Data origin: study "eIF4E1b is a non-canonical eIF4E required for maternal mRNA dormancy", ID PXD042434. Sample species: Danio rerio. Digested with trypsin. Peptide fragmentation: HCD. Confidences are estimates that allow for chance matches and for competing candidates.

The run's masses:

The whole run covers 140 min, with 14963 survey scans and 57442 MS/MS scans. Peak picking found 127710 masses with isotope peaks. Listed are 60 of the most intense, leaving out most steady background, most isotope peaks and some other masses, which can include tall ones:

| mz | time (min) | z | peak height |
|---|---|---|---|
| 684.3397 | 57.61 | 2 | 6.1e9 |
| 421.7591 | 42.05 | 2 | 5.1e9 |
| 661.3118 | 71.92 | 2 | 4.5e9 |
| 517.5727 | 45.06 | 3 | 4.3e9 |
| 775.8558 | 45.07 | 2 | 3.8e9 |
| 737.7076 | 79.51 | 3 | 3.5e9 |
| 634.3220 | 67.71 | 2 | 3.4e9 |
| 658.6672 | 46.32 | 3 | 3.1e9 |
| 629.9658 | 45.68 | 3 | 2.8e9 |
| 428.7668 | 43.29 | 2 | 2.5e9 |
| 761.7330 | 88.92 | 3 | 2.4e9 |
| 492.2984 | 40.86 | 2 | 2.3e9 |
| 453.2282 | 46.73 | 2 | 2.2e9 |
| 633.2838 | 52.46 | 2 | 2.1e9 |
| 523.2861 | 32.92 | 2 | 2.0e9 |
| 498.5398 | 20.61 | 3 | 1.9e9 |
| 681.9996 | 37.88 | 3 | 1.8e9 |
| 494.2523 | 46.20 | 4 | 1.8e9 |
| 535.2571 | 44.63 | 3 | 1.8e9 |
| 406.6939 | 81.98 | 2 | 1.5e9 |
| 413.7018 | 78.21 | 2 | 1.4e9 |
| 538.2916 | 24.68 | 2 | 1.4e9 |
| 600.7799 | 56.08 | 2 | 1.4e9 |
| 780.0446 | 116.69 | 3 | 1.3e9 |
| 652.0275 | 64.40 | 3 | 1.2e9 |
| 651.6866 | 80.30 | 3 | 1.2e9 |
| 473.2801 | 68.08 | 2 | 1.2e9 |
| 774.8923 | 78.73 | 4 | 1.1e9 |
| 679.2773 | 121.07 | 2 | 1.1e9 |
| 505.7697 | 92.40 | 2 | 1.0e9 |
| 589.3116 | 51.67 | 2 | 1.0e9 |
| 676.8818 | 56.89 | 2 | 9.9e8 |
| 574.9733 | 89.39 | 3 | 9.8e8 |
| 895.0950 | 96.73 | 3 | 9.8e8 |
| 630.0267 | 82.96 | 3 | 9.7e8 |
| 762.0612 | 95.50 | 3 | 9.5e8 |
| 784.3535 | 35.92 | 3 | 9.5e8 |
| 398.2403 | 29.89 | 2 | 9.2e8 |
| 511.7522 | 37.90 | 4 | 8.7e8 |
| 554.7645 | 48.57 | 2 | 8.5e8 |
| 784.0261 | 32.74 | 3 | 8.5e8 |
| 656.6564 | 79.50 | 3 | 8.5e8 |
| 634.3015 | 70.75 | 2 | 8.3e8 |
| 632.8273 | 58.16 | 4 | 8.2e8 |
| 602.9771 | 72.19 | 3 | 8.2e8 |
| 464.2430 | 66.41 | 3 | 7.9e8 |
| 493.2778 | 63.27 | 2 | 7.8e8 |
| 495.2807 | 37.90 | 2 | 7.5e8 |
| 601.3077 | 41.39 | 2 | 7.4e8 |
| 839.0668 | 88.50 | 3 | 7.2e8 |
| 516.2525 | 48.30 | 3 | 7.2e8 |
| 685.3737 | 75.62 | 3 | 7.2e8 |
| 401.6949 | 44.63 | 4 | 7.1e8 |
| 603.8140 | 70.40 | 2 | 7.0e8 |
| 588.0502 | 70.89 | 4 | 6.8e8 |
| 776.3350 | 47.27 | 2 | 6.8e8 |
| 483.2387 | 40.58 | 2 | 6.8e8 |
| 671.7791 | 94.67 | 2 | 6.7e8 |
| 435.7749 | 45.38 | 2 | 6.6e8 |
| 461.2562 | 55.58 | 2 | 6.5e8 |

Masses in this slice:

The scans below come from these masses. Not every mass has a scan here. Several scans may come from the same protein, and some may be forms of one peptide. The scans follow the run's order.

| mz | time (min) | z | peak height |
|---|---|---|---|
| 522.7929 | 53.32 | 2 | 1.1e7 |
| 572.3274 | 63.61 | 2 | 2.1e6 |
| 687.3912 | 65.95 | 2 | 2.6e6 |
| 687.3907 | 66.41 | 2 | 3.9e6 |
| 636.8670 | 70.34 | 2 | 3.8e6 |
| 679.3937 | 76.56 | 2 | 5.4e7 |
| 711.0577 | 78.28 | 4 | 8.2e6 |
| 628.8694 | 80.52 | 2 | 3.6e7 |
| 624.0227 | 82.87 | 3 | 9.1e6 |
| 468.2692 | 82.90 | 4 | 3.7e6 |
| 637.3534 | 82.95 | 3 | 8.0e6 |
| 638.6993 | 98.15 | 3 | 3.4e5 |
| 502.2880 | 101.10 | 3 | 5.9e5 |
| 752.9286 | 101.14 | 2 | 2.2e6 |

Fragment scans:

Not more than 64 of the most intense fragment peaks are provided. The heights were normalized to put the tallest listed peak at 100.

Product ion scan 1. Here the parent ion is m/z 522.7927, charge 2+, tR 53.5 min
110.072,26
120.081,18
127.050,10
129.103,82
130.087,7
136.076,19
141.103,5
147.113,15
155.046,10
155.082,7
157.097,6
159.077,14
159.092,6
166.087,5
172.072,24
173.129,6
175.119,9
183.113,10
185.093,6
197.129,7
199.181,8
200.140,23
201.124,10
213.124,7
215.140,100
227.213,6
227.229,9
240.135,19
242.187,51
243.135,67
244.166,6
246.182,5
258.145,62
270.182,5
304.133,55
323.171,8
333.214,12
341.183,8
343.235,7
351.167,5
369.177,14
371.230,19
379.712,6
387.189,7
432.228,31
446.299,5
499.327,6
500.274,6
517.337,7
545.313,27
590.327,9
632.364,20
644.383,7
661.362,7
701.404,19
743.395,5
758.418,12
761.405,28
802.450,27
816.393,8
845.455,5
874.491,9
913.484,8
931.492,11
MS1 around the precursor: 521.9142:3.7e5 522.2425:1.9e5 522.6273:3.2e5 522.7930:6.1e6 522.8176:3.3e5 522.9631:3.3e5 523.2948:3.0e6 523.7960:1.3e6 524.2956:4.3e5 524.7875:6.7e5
Fragment matches:
304.133,y3 +PGM
432.228,y4 +K
545.313,y5 +L
644.383,y6 +V
701.404,y7 +G
802.450,y8 +T
931.492,y9 +E
243.135,b2 +IE
500.274,b5 +TGV
371.230,b7²⁺ +LK
913.484,y9-H2O
215.140,a2
240.135,int. TGV-H2O
258.145,int. TGV
270.182,int. GVL
387.189,int. ETGV
Interpretation: IETGVLKPGM - 99%

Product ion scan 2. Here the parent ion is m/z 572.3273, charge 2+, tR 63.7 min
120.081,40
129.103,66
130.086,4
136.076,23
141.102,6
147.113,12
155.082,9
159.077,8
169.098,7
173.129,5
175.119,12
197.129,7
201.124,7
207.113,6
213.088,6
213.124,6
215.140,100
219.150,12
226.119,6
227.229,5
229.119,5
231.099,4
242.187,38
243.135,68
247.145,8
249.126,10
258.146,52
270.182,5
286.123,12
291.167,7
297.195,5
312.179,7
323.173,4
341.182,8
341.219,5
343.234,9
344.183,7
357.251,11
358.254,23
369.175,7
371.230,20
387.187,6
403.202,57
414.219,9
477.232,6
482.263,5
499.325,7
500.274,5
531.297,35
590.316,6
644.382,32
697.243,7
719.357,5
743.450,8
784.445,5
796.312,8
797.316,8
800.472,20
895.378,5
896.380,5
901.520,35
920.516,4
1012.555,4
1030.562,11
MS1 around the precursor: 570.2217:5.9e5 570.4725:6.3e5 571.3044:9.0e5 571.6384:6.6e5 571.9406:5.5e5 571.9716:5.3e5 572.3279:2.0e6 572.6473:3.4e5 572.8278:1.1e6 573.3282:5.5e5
Compared with scan 1, the neutral mass is about 99.07 Da heavier. Shared peaks include scan 1's b2, b5 and b7²⁺. Shifted by that mass: that scan's y3 to 403.202 (y4 here), y4 to 531.297 (y5 here), y5 to 644.382 (y6 here), y6 to 743.450 (y7 here), y7 to 800.472 (y8 here).
Fragment matches:
249.126,y2 +MV
403.202,y4 +PG
531.297,y5 +K
644.382,y6 +L
743.450,y7 +V
800.472,y8 +G
901.520,y9 +T
1030.562,y10 +E
243.135,b2 +IE
344.183,b3 +T
500.274,b5 +GV
371.230,b7²⁺ +LK
1012.555,y10-H2O
482.263,b5-H2O
215.140,a2
155.082,int. PG
159.077,int. TG
213.088,int. ET-H2O
231.099,int. ET
242.187,int. LK
258.146,int. TGV
270.182,int. GVL
286.123,int. PGM
387.187,int. ETGV
414.219,int. KPGM
Interpretation: IETGVLKPGMV - 99%

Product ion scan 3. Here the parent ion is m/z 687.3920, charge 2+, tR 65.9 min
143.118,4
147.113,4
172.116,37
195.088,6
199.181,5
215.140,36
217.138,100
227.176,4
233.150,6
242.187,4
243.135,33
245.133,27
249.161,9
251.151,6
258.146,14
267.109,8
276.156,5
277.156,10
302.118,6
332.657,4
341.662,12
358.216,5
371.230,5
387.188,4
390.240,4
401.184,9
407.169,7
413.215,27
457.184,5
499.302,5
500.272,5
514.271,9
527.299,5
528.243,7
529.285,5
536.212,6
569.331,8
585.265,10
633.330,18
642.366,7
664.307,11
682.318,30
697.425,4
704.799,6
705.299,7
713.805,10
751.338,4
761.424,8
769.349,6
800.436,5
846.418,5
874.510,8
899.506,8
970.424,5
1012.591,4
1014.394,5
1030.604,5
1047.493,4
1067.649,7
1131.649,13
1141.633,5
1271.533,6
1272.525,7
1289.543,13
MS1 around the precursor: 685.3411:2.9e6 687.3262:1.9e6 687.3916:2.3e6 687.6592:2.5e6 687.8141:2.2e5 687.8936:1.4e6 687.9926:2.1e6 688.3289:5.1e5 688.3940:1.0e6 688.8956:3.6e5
Against scan 2, the neutral mass is about 230.13 Da heavier. Shared peaks include scan 2's b2, b5 and b7²⁺. Moved by the same mass: that scan's y4 to 633.330 (y6 here), y5 to 761.424 (y7 here), y6 to 874.510 (y8 here), y8 to 1030.604 (y10 here), y9 to 1131.649 (y11 here).
Fragment matches:
233.150,y2 +LT
633.330,y6
761.424,y7 +K
874.510,y8 +L
1030.604,y10 +GV
1131.649,y11 +T
243.135,b2 +IE
500.272,b5 +TGV
371.230,b7²⁺ +LK
1141.633,b11
569.331,y6-CH4SO
697.425,y7-CH4SO
1012.591,y10-H2O
1067.649,y11-CH4SO
215.140,a2
258.146,int. TGV
302.118,int. PGM[+15.9949]
387.188,int. ETGV
401.184,int. PGM[+15.9949]V
514.271,int. PGM[+15.9949]VL
Interpretation: IETGVLKPGM[+15.9949]VLT - 60%; alternatively IETGVLKP[+15.9949]GMVLT - 35%
The fragments leave the site open.

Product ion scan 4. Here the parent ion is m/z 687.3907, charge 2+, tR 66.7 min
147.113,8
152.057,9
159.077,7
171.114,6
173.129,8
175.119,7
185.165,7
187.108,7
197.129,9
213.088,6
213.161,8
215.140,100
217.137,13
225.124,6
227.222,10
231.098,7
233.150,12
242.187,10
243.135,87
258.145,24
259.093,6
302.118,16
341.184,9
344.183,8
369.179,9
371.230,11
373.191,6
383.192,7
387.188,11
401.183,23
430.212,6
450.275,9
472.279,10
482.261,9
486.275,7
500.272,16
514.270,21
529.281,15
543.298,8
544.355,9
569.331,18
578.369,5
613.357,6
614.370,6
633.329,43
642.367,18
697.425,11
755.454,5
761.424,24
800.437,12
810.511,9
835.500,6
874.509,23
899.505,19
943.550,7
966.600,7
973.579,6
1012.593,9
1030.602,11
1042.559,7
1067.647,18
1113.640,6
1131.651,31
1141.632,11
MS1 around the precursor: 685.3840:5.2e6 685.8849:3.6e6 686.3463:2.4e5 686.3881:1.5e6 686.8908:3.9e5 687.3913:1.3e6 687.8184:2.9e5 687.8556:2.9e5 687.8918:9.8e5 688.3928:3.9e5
Relative to scan 2, this peptide measures about 230.13 Da heavier. The peaks in common include scan 2's b2, b3, b5 and b7²⁺. Shifted by that mass: scan 2's y4 to 633.329 (y6 here), y5 to 761.424 (y7 here), y6 to 874.509 (y8 here), y7 to 973.579 (y9 here), y8 to 1030.602 (y10 here).
Fragment matches:
233.150,y2 +LT
633.329,y6
761.424,y7 +K
874.509,y8 +L
973.579,y9 +V
1030.602,y10 +G
1131.651,y11 +T
243.135,b2 +IE
344.183,b3 +T
500.272,b5 +GV
613.357,b6 +L
371.230,b7²⁺ +K
1042.559,b10 +P[+15.9949]GM
1141.632,b11 +V
1012.593,y10-H2O
1113.640,y11-H2O
225.124,b2-H2O
383.192,b4-H2O
482.261,b5-H2O
215.140,a2
472.279,a5
159.077,int. TG
185.165,int. VL-CO
213.088,int. ET-H2O
213.161,int. VL
231.098,int. ET
242.187,int. LK
258.145,int. TGV
302.118,int. P[+15.9949]GM
387.188,int. ETGV
401.183,int. P[+15.9949]GMV
430.212,int. KP[+15.9949]GM
514.270,int. P[+15.9949]GMVL
Interpretation: IETGVLKP[+15.9949]GMVLT - 55%; alternatively IETGVLKPGM[+15.9949]VLT - 45%
The fragments leave the site open.

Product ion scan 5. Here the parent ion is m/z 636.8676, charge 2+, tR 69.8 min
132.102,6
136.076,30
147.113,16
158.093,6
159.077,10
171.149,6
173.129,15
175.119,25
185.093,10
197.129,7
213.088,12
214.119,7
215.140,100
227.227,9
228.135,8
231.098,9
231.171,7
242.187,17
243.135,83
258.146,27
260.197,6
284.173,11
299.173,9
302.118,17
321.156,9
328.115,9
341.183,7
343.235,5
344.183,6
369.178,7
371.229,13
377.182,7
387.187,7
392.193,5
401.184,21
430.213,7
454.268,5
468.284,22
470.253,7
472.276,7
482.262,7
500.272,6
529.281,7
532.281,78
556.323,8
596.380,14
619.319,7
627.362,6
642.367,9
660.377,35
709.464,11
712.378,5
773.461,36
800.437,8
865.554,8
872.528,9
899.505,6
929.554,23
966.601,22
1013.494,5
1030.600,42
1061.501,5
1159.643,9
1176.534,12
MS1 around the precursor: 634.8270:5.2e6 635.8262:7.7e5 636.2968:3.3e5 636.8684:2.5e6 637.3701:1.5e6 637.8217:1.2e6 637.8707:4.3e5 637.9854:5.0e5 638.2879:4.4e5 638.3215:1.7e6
Relative to scan 2, this peptide measures about 129.08 Da heavier. Recurring here: scan 2's b2, b3, b5 and b7²⁺. Moved by the same mass: scan 2's y4 to 532.281 (y5 here), y5 to 660.377 (y6 here), y6 to 773.461 (y7 here), y7 to 872.528 (y8 here), y8 to 929.554 (y9 here).
Fragment matches:
132.102,y1 +L
231.171,y2 +V
532.281,y5 +P[+15.9949]GM
660.377,y6 +K
773.461,y7 +L
872.528,y8 +V
929.554,y9 +G
1030.600,y10 +T
1159.643,y11 +E
243.135,b2 +IE
344.183,b3 +T
500.272,b5 +GV
371.229,b7²⁺ +LK
482.262,b5-H2O
215.140,a2
472.276,a5
159.077,int. TG
213.088,int. ET-H2O
231.098,int. ET
242.187,int. LK
258.146,int. TGV
299.173,int. KP[+15.9949]G
302.118,int. P[+15.9949]GM
387.187,int. ETGV
401.184,int. P[+15.9949]GMV
430.213,int. KP[+15.9949]GM
Interpretation: IETGVLKP[+15.9949]GMVL - 50%; alternatively IETGVLKPGM[+15.9949]VL - 50%
The fragments leave the site open.

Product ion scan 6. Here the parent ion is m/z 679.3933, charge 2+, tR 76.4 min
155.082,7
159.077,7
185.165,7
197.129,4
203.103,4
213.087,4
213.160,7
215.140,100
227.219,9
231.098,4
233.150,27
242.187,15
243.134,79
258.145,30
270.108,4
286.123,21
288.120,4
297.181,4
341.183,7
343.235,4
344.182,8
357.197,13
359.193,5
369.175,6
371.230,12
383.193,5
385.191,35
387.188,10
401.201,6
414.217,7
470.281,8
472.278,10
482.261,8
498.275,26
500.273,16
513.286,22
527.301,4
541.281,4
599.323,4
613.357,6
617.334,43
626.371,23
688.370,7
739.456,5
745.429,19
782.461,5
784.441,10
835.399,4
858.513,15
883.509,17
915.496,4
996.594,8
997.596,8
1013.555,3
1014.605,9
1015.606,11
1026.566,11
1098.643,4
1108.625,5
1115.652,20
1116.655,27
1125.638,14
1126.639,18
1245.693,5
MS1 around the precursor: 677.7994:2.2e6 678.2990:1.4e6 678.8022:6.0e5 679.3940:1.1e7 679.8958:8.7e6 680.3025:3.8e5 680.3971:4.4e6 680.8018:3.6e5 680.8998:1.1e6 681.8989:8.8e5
Relative to scan 2, the neutral mass is about 214.13 Da heavier. Shared peaks include that scan's b2, b3, b5 and b7²⁺. Shifted by that mass: that scan's y4 to 617.334 (y6 here), y5 to 745.429 (y7 here), y6 to 858.513 (y8 here), y8 to 1014.605 (y10 here), y9 to 1115.652 (y11 here).
Fragment matches:
233.150,y2 +LT
617.334,y6
745.429,y7 +K
858.513,y8 +L
1014.605,y10 +GV
1115.652,y11 +T
243.134,b2 +IE
344.182,b3 +T
401.201,b4 +G
500.273,b5 +V
613.357,b6 +L
371.230,b7²⁺ +K
1026.566,b10 +PGM
1125.638,b11 +V
599.323,y6-H2O
996.594,y10-H2O
383.193,b4-H2O
482.261,b5-H2O
215.140,a2
472.278,a5
155.082,int. PG
159.077,int. TG
185.165,int. VL-CO
203.103,int. ET-CO
213.087,int. ET-H2O
213.160,int. VL
231.098,int. ET
242.187,int. LK
258.145,int. TGV
270.108,int. ETG-H2O
286.123,int. PGM
288.120,int. ETG
385.191,int. PGMV
387.188,int. ETGV
414.217,int. KPGM
498.275,int. PGMVL
997.596,y10-H2O M+1
1015.606,y10 M+1
1116.655,y11 M+1
1126.639,b11 M+1
Interpretation: IETGVLKPGMVLT - 99%

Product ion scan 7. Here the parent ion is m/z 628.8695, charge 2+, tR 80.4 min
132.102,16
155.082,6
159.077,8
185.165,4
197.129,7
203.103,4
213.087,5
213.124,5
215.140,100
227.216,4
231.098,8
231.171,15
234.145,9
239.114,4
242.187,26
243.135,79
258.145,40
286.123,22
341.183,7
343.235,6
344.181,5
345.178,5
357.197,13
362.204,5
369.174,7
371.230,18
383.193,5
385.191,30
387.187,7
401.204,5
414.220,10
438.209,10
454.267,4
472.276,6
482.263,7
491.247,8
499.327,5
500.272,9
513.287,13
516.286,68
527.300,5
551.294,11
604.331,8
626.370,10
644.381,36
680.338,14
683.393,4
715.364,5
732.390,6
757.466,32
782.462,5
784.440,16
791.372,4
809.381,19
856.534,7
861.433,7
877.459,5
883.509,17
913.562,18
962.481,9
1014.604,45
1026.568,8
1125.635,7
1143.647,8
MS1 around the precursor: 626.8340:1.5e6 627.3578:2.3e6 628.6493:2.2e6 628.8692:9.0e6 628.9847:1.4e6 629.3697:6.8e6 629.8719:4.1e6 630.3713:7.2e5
Compared with scan 6, this peptide measures about 101.05 Da lighter. Recurring here: scan 6's b2, b3, b4, b5, b7²⁺, b10 and b11. Shifted by that mass: scan 6's y2 to 132.102 (y1 here), y6 to 516.286 (y5 here), y7 to 644.381 (y6 here), y8 to 757.466 (y7 here), y10 to 913.562 (y9 here).
Fragment matches:
132.102,y1 +L
231.171,y2 +V
516.286,y5 +PGM
644.381,y6 +K
757.466,y7 +L
856.534,y8 +V
913.562,y9 +G
1014.604,y10 +T
1143.647,y11 +E
243.135,b2 +IE
344.181,b3 +T
401.204,b4 +G
500.272,b5 +V
371.230,b7²⁺ +LK
1026.568,b10 +PGM
1125.635,b11 +V
383.193,b4-H2O
482.263,b5-H2O
215.140,a2
472.276,a5
155.082,int. PG
159.077,int. TG
203.103,int. ET-CO
213.087,int. ET-H2O
231.098,int. ET
242.187,int. LK
258.145,int. TGV
286.123,int. PGM
385.191,int. PGMV
387.187,int. ETGV
414.220,int. KPGM
Interpretation: IETGVLKPGMVL - 99%

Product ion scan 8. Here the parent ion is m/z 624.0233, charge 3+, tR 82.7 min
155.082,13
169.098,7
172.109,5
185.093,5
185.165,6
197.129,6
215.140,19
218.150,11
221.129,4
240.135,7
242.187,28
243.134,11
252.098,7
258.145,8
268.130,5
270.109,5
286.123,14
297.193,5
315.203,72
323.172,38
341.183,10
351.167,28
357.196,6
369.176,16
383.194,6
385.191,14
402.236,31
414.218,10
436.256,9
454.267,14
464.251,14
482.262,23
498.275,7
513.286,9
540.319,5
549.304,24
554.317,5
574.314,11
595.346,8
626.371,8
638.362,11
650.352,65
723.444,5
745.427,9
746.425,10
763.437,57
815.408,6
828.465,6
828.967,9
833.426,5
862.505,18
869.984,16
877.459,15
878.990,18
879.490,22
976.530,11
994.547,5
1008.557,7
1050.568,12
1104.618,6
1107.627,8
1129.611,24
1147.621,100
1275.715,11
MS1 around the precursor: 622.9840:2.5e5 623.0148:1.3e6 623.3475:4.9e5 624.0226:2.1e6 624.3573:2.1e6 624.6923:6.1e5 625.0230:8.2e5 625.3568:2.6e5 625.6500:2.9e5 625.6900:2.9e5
Fragment matches:
218.150,y2 +AK
315.203,y3 +P
402.236,y4 +S
549.304,y5 +F
650.352,y6 +T
763.437,y7 +L
862.505,y8 +V
1050.568,y10 +GM
1147.621,y11 +P
574.314,y11²⁺
1275.715,y12 +K
638.362,y12²⁺
878.990,y17²⁺
243.134,b2 +IE
383.194,b4 +T[-18.0106]G
482.262,b5 +V
595.346,b6 +L
723.444,b7 +K
1008.557,b10 +PGM
1107.627,b11 +V
554.317,b11²⁺
297.193,y3-H2O
745.427,y7-H2O
1129.611,y11-H2O
869.984,y17-H2O²⁺
464.251,b5-H2O
215.140,a2
454.267,a5
155.082,int. PG
169.098,int. PA
185.093,int. SP
240.135,int. T[-18.0106]GV
242.187,int. LK
252.098,int. ET[-18.0106]G-H2O
270.109,int. ET[-18.0106]G
286.123,int. PGM
369.176,int. ET[-18.0106]GV
385.191,int. PGMV
414.218,int. KPGM
498.275,int. PGMVL
879.490,y17²⁺ M+1
Interpretation: IET[-18.0106]GVLKPGMVLTFSPAK - 85%; alternatively other - 15%

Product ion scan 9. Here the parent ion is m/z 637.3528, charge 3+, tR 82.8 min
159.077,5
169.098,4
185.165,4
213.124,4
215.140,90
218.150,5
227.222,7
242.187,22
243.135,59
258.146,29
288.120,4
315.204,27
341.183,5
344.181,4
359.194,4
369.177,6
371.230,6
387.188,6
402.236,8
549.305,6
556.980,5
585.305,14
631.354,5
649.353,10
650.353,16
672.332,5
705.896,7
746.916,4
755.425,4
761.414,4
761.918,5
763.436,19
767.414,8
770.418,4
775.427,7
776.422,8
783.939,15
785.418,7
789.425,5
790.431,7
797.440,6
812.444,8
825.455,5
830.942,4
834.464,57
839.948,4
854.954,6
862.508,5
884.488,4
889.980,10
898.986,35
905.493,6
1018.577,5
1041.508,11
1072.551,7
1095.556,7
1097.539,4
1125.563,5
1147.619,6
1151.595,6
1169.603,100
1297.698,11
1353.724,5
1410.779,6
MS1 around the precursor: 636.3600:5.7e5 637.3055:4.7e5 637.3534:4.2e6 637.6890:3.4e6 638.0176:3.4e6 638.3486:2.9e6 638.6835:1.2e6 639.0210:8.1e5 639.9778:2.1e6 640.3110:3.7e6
Fragment matches: none
Interpretation: unknown

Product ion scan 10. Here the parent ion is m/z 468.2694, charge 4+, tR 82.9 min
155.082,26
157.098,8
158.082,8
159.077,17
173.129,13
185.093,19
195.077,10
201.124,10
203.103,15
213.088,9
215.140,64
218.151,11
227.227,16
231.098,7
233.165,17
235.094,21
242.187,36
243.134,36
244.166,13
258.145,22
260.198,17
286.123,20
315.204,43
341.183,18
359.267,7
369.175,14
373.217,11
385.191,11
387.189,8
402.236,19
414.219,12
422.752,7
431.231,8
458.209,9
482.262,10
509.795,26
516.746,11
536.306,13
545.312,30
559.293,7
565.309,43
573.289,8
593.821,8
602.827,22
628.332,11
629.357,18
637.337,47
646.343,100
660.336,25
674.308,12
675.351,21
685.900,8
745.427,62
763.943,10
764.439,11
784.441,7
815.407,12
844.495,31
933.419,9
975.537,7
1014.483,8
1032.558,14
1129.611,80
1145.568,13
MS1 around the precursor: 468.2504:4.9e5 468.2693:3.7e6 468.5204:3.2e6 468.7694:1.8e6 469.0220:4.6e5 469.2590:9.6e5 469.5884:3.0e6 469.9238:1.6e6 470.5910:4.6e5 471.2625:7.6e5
Same neutral mass as scan 8, in a different charge state and at about the same time. A modification may sit on another residue here, which would move the fragments between the two sites. Shared peaks include that scan's b2, y2, y3 and y4.
Fragment matches:
218.151,y2 +AK
315.204,y3 +P
402.236,y4 +S
745.427,y7 +LT[-18.0106]F
373.217,y7²⁺
844.495,y8 +V
422.752,y8²⁺
975.537,y9 +M
1032.558,y10 +G
1129.611,y11 +P
565.309,y11²⁺
629.357,y12²⁺ +K
685.900,y13²⁺ +L
763.943,y15²⁺ +GV
243.134,b2 +IE
201.124,y2-NH3
482.262,b5-H2O
215.140,a2
258.145,int. TGV
286.123,int. PGM
385.191,int. PGMV
387.189,int. ETGV
414.219,int. KPGM
431.231,int. LT[-18.0106]FS
764.439,y15²⁺ M+1
Interpretation: IETGVLKPGMVLT[-18.0106]FSPAK - 85%; alternatively other - 15%

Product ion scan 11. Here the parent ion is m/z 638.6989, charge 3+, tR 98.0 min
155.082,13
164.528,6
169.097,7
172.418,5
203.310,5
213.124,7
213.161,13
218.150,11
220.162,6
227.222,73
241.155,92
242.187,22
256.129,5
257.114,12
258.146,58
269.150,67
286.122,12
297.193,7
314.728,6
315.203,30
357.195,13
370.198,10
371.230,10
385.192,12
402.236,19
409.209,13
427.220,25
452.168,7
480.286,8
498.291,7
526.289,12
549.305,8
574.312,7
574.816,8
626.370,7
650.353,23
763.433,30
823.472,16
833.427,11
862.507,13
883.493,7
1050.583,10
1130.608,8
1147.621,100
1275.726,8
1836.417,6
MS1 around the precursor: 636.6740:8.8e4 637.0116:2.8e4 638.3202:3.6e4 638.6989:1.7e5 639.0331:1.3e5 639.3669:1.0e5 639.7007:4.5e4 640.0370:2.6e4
Relative to scan 10, the neutral mass is about 44.03 Da heavier. Recurring here: scan 10's y2, y3 and y4.
Fragment matches:
218.150,y2 +AK
315.203,y3 +P
402.236,y4 +S
549.305,y5 +F
650.353,y6 +T
763.433,y7 +L
862.507,y8 +V
1147.621,y11 +PGM
574.312,y11²⁺
1275.726,y12 +K
823.472,y16²⁺
269.150,b2 +[+26.0157]-IE
370.198,b3 +T
427.220,b4 +G
526.289,b5 +V
297.193,y3-H2O
409.209,b4-H2O
241.155,a2
498.291,a5
155.082,int. PG
169.097,int. PA
213.161,int. VL
242.187,int. LK
256.129,int. SPA
258.146,int. TGV
286.122,int. PGM
371.230,int. TGVL
385.192,int. PGMV
574.816,y11²⁺ M+1
Interpretation: [+26.0157]-IETGVLKPGMVLTFSPAK - 85%; alternatively other - 15%

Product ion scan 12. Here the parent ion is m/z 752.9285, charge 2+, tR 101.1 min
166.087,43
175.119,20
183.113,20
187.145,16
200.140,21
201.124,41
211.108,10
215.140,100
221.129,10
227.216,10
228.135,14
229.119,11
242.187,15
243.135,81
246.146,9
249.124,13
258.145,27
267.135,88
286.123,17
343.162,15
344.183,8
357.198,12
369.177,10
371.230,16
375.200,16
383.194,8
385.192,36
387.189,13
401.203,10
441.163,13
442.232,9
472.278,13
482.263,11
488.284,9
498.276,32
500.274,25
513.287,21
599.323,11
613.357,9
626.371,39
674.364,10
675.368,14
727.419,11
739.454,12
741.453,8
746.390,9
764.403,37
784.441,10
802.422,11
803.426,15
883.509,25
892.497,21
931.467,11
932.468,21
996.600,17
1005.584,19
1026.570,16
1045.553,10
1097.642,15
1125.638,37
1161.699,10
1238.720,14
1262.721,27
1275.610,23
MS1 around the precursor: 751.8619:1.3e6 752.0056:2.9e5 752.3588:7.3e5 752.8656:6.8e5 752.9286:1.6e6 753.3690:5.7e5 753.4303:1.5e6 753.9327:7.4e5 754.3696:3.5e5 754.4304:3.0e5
Compared with scan 6, the neutral mass is about 147.07 Da heavier. The peaks in common include scan 6's b2, b3, b4, b5, b6, b7²⁺, b10 and b11. Moved by the same mass: scan 6's y6 to 764.403 (y7 here), y7 to 892.497 (y8 here), y8 to 1005.584 (y9 here), y11 to 1262.721 (y12 here).
Fragment matches:
166.087,y1 +F
267.135,y2 +T
764.403,y7
892.497,y8 +K
1005.584,y9 +L
1262.721,y12 +TGV
243.135,b2 +IE
344.183,b3 +T
401.203,b4 +G
500.274,b5 +V
613.357,b6 +L
741.453,b7 +K
371.230,b7²⁺
1026.570,b10 +PGM
1125.638,b11 +V
1238.720,b12 +L
249.124,y2-H2O
746.390,y7-H2O
383.194,b4-H2O
482.263,b5-H2O
215.140,a2
472.278,a5
1097.642,a11
242.187,int. LK
258.145,int. TGV
286.123,int. PGM
385.192,int. PGMV
387.189,int. ETGV
498.276,int. PGMVL
599.323,int. PGMVLT
Interpretation: IETGVLKPGMVLTF - 99%

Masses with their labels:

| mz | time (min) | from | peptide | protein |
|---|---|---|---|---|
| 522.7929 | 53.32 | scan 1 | IETGVLKPGM | eef1a1l3 |
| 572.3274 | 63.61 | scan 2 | IETGVLKPGMV | eef1a1l3 |
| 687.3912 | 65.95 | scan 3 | IETGVLKPGM[+15.9949]VLT (site uncertain) | eef1a1l3 |
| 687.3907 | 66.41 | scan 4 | IETGVLKP[+15.9949]GMVLT (site uncertain) | eef1a1l3 |
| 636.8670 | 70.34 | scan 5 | IETGVLKP[+15.9949]GMVL (site uncertain) | eef1a1l3 |
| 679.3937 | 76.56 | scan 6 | IETGVLKPGMVLT | eef1a1l3 |
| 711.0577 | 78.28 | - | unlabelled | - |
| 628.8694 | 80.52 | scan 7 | IETGVLKPGMVL | eef1a1l3 |
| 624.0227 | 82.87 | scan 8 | IET[-18.0106]GVLKPGMVLTFSPAK | eef1a1l3 |
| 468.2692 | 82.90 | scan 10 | IETGVLKPGMVLT[-18.0106]FSPAK | eef1a1l3 |
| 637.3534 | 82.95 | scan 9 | unlabelled | - |
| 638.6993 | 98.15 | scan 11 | [+26.0157]-IETGVLKPGMVLTFSPAK | eef1a1l3 |
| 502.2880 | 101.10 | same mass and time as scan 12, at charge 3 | IETGVLKPGMVLTF | eef1a1l3 |
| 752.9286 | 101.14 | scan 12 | IETGVLKPGMVLTF | eef1a1l3 |

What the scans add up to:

- Scans 1, 2, 3, 4, 5, 6, 7, 8, 10, 11 and 12: 6 peptides of Elongation factor 1-alpha (eef1a1l3, Q7ZWA1). These scans cover residues 292-309 of its 483 residues.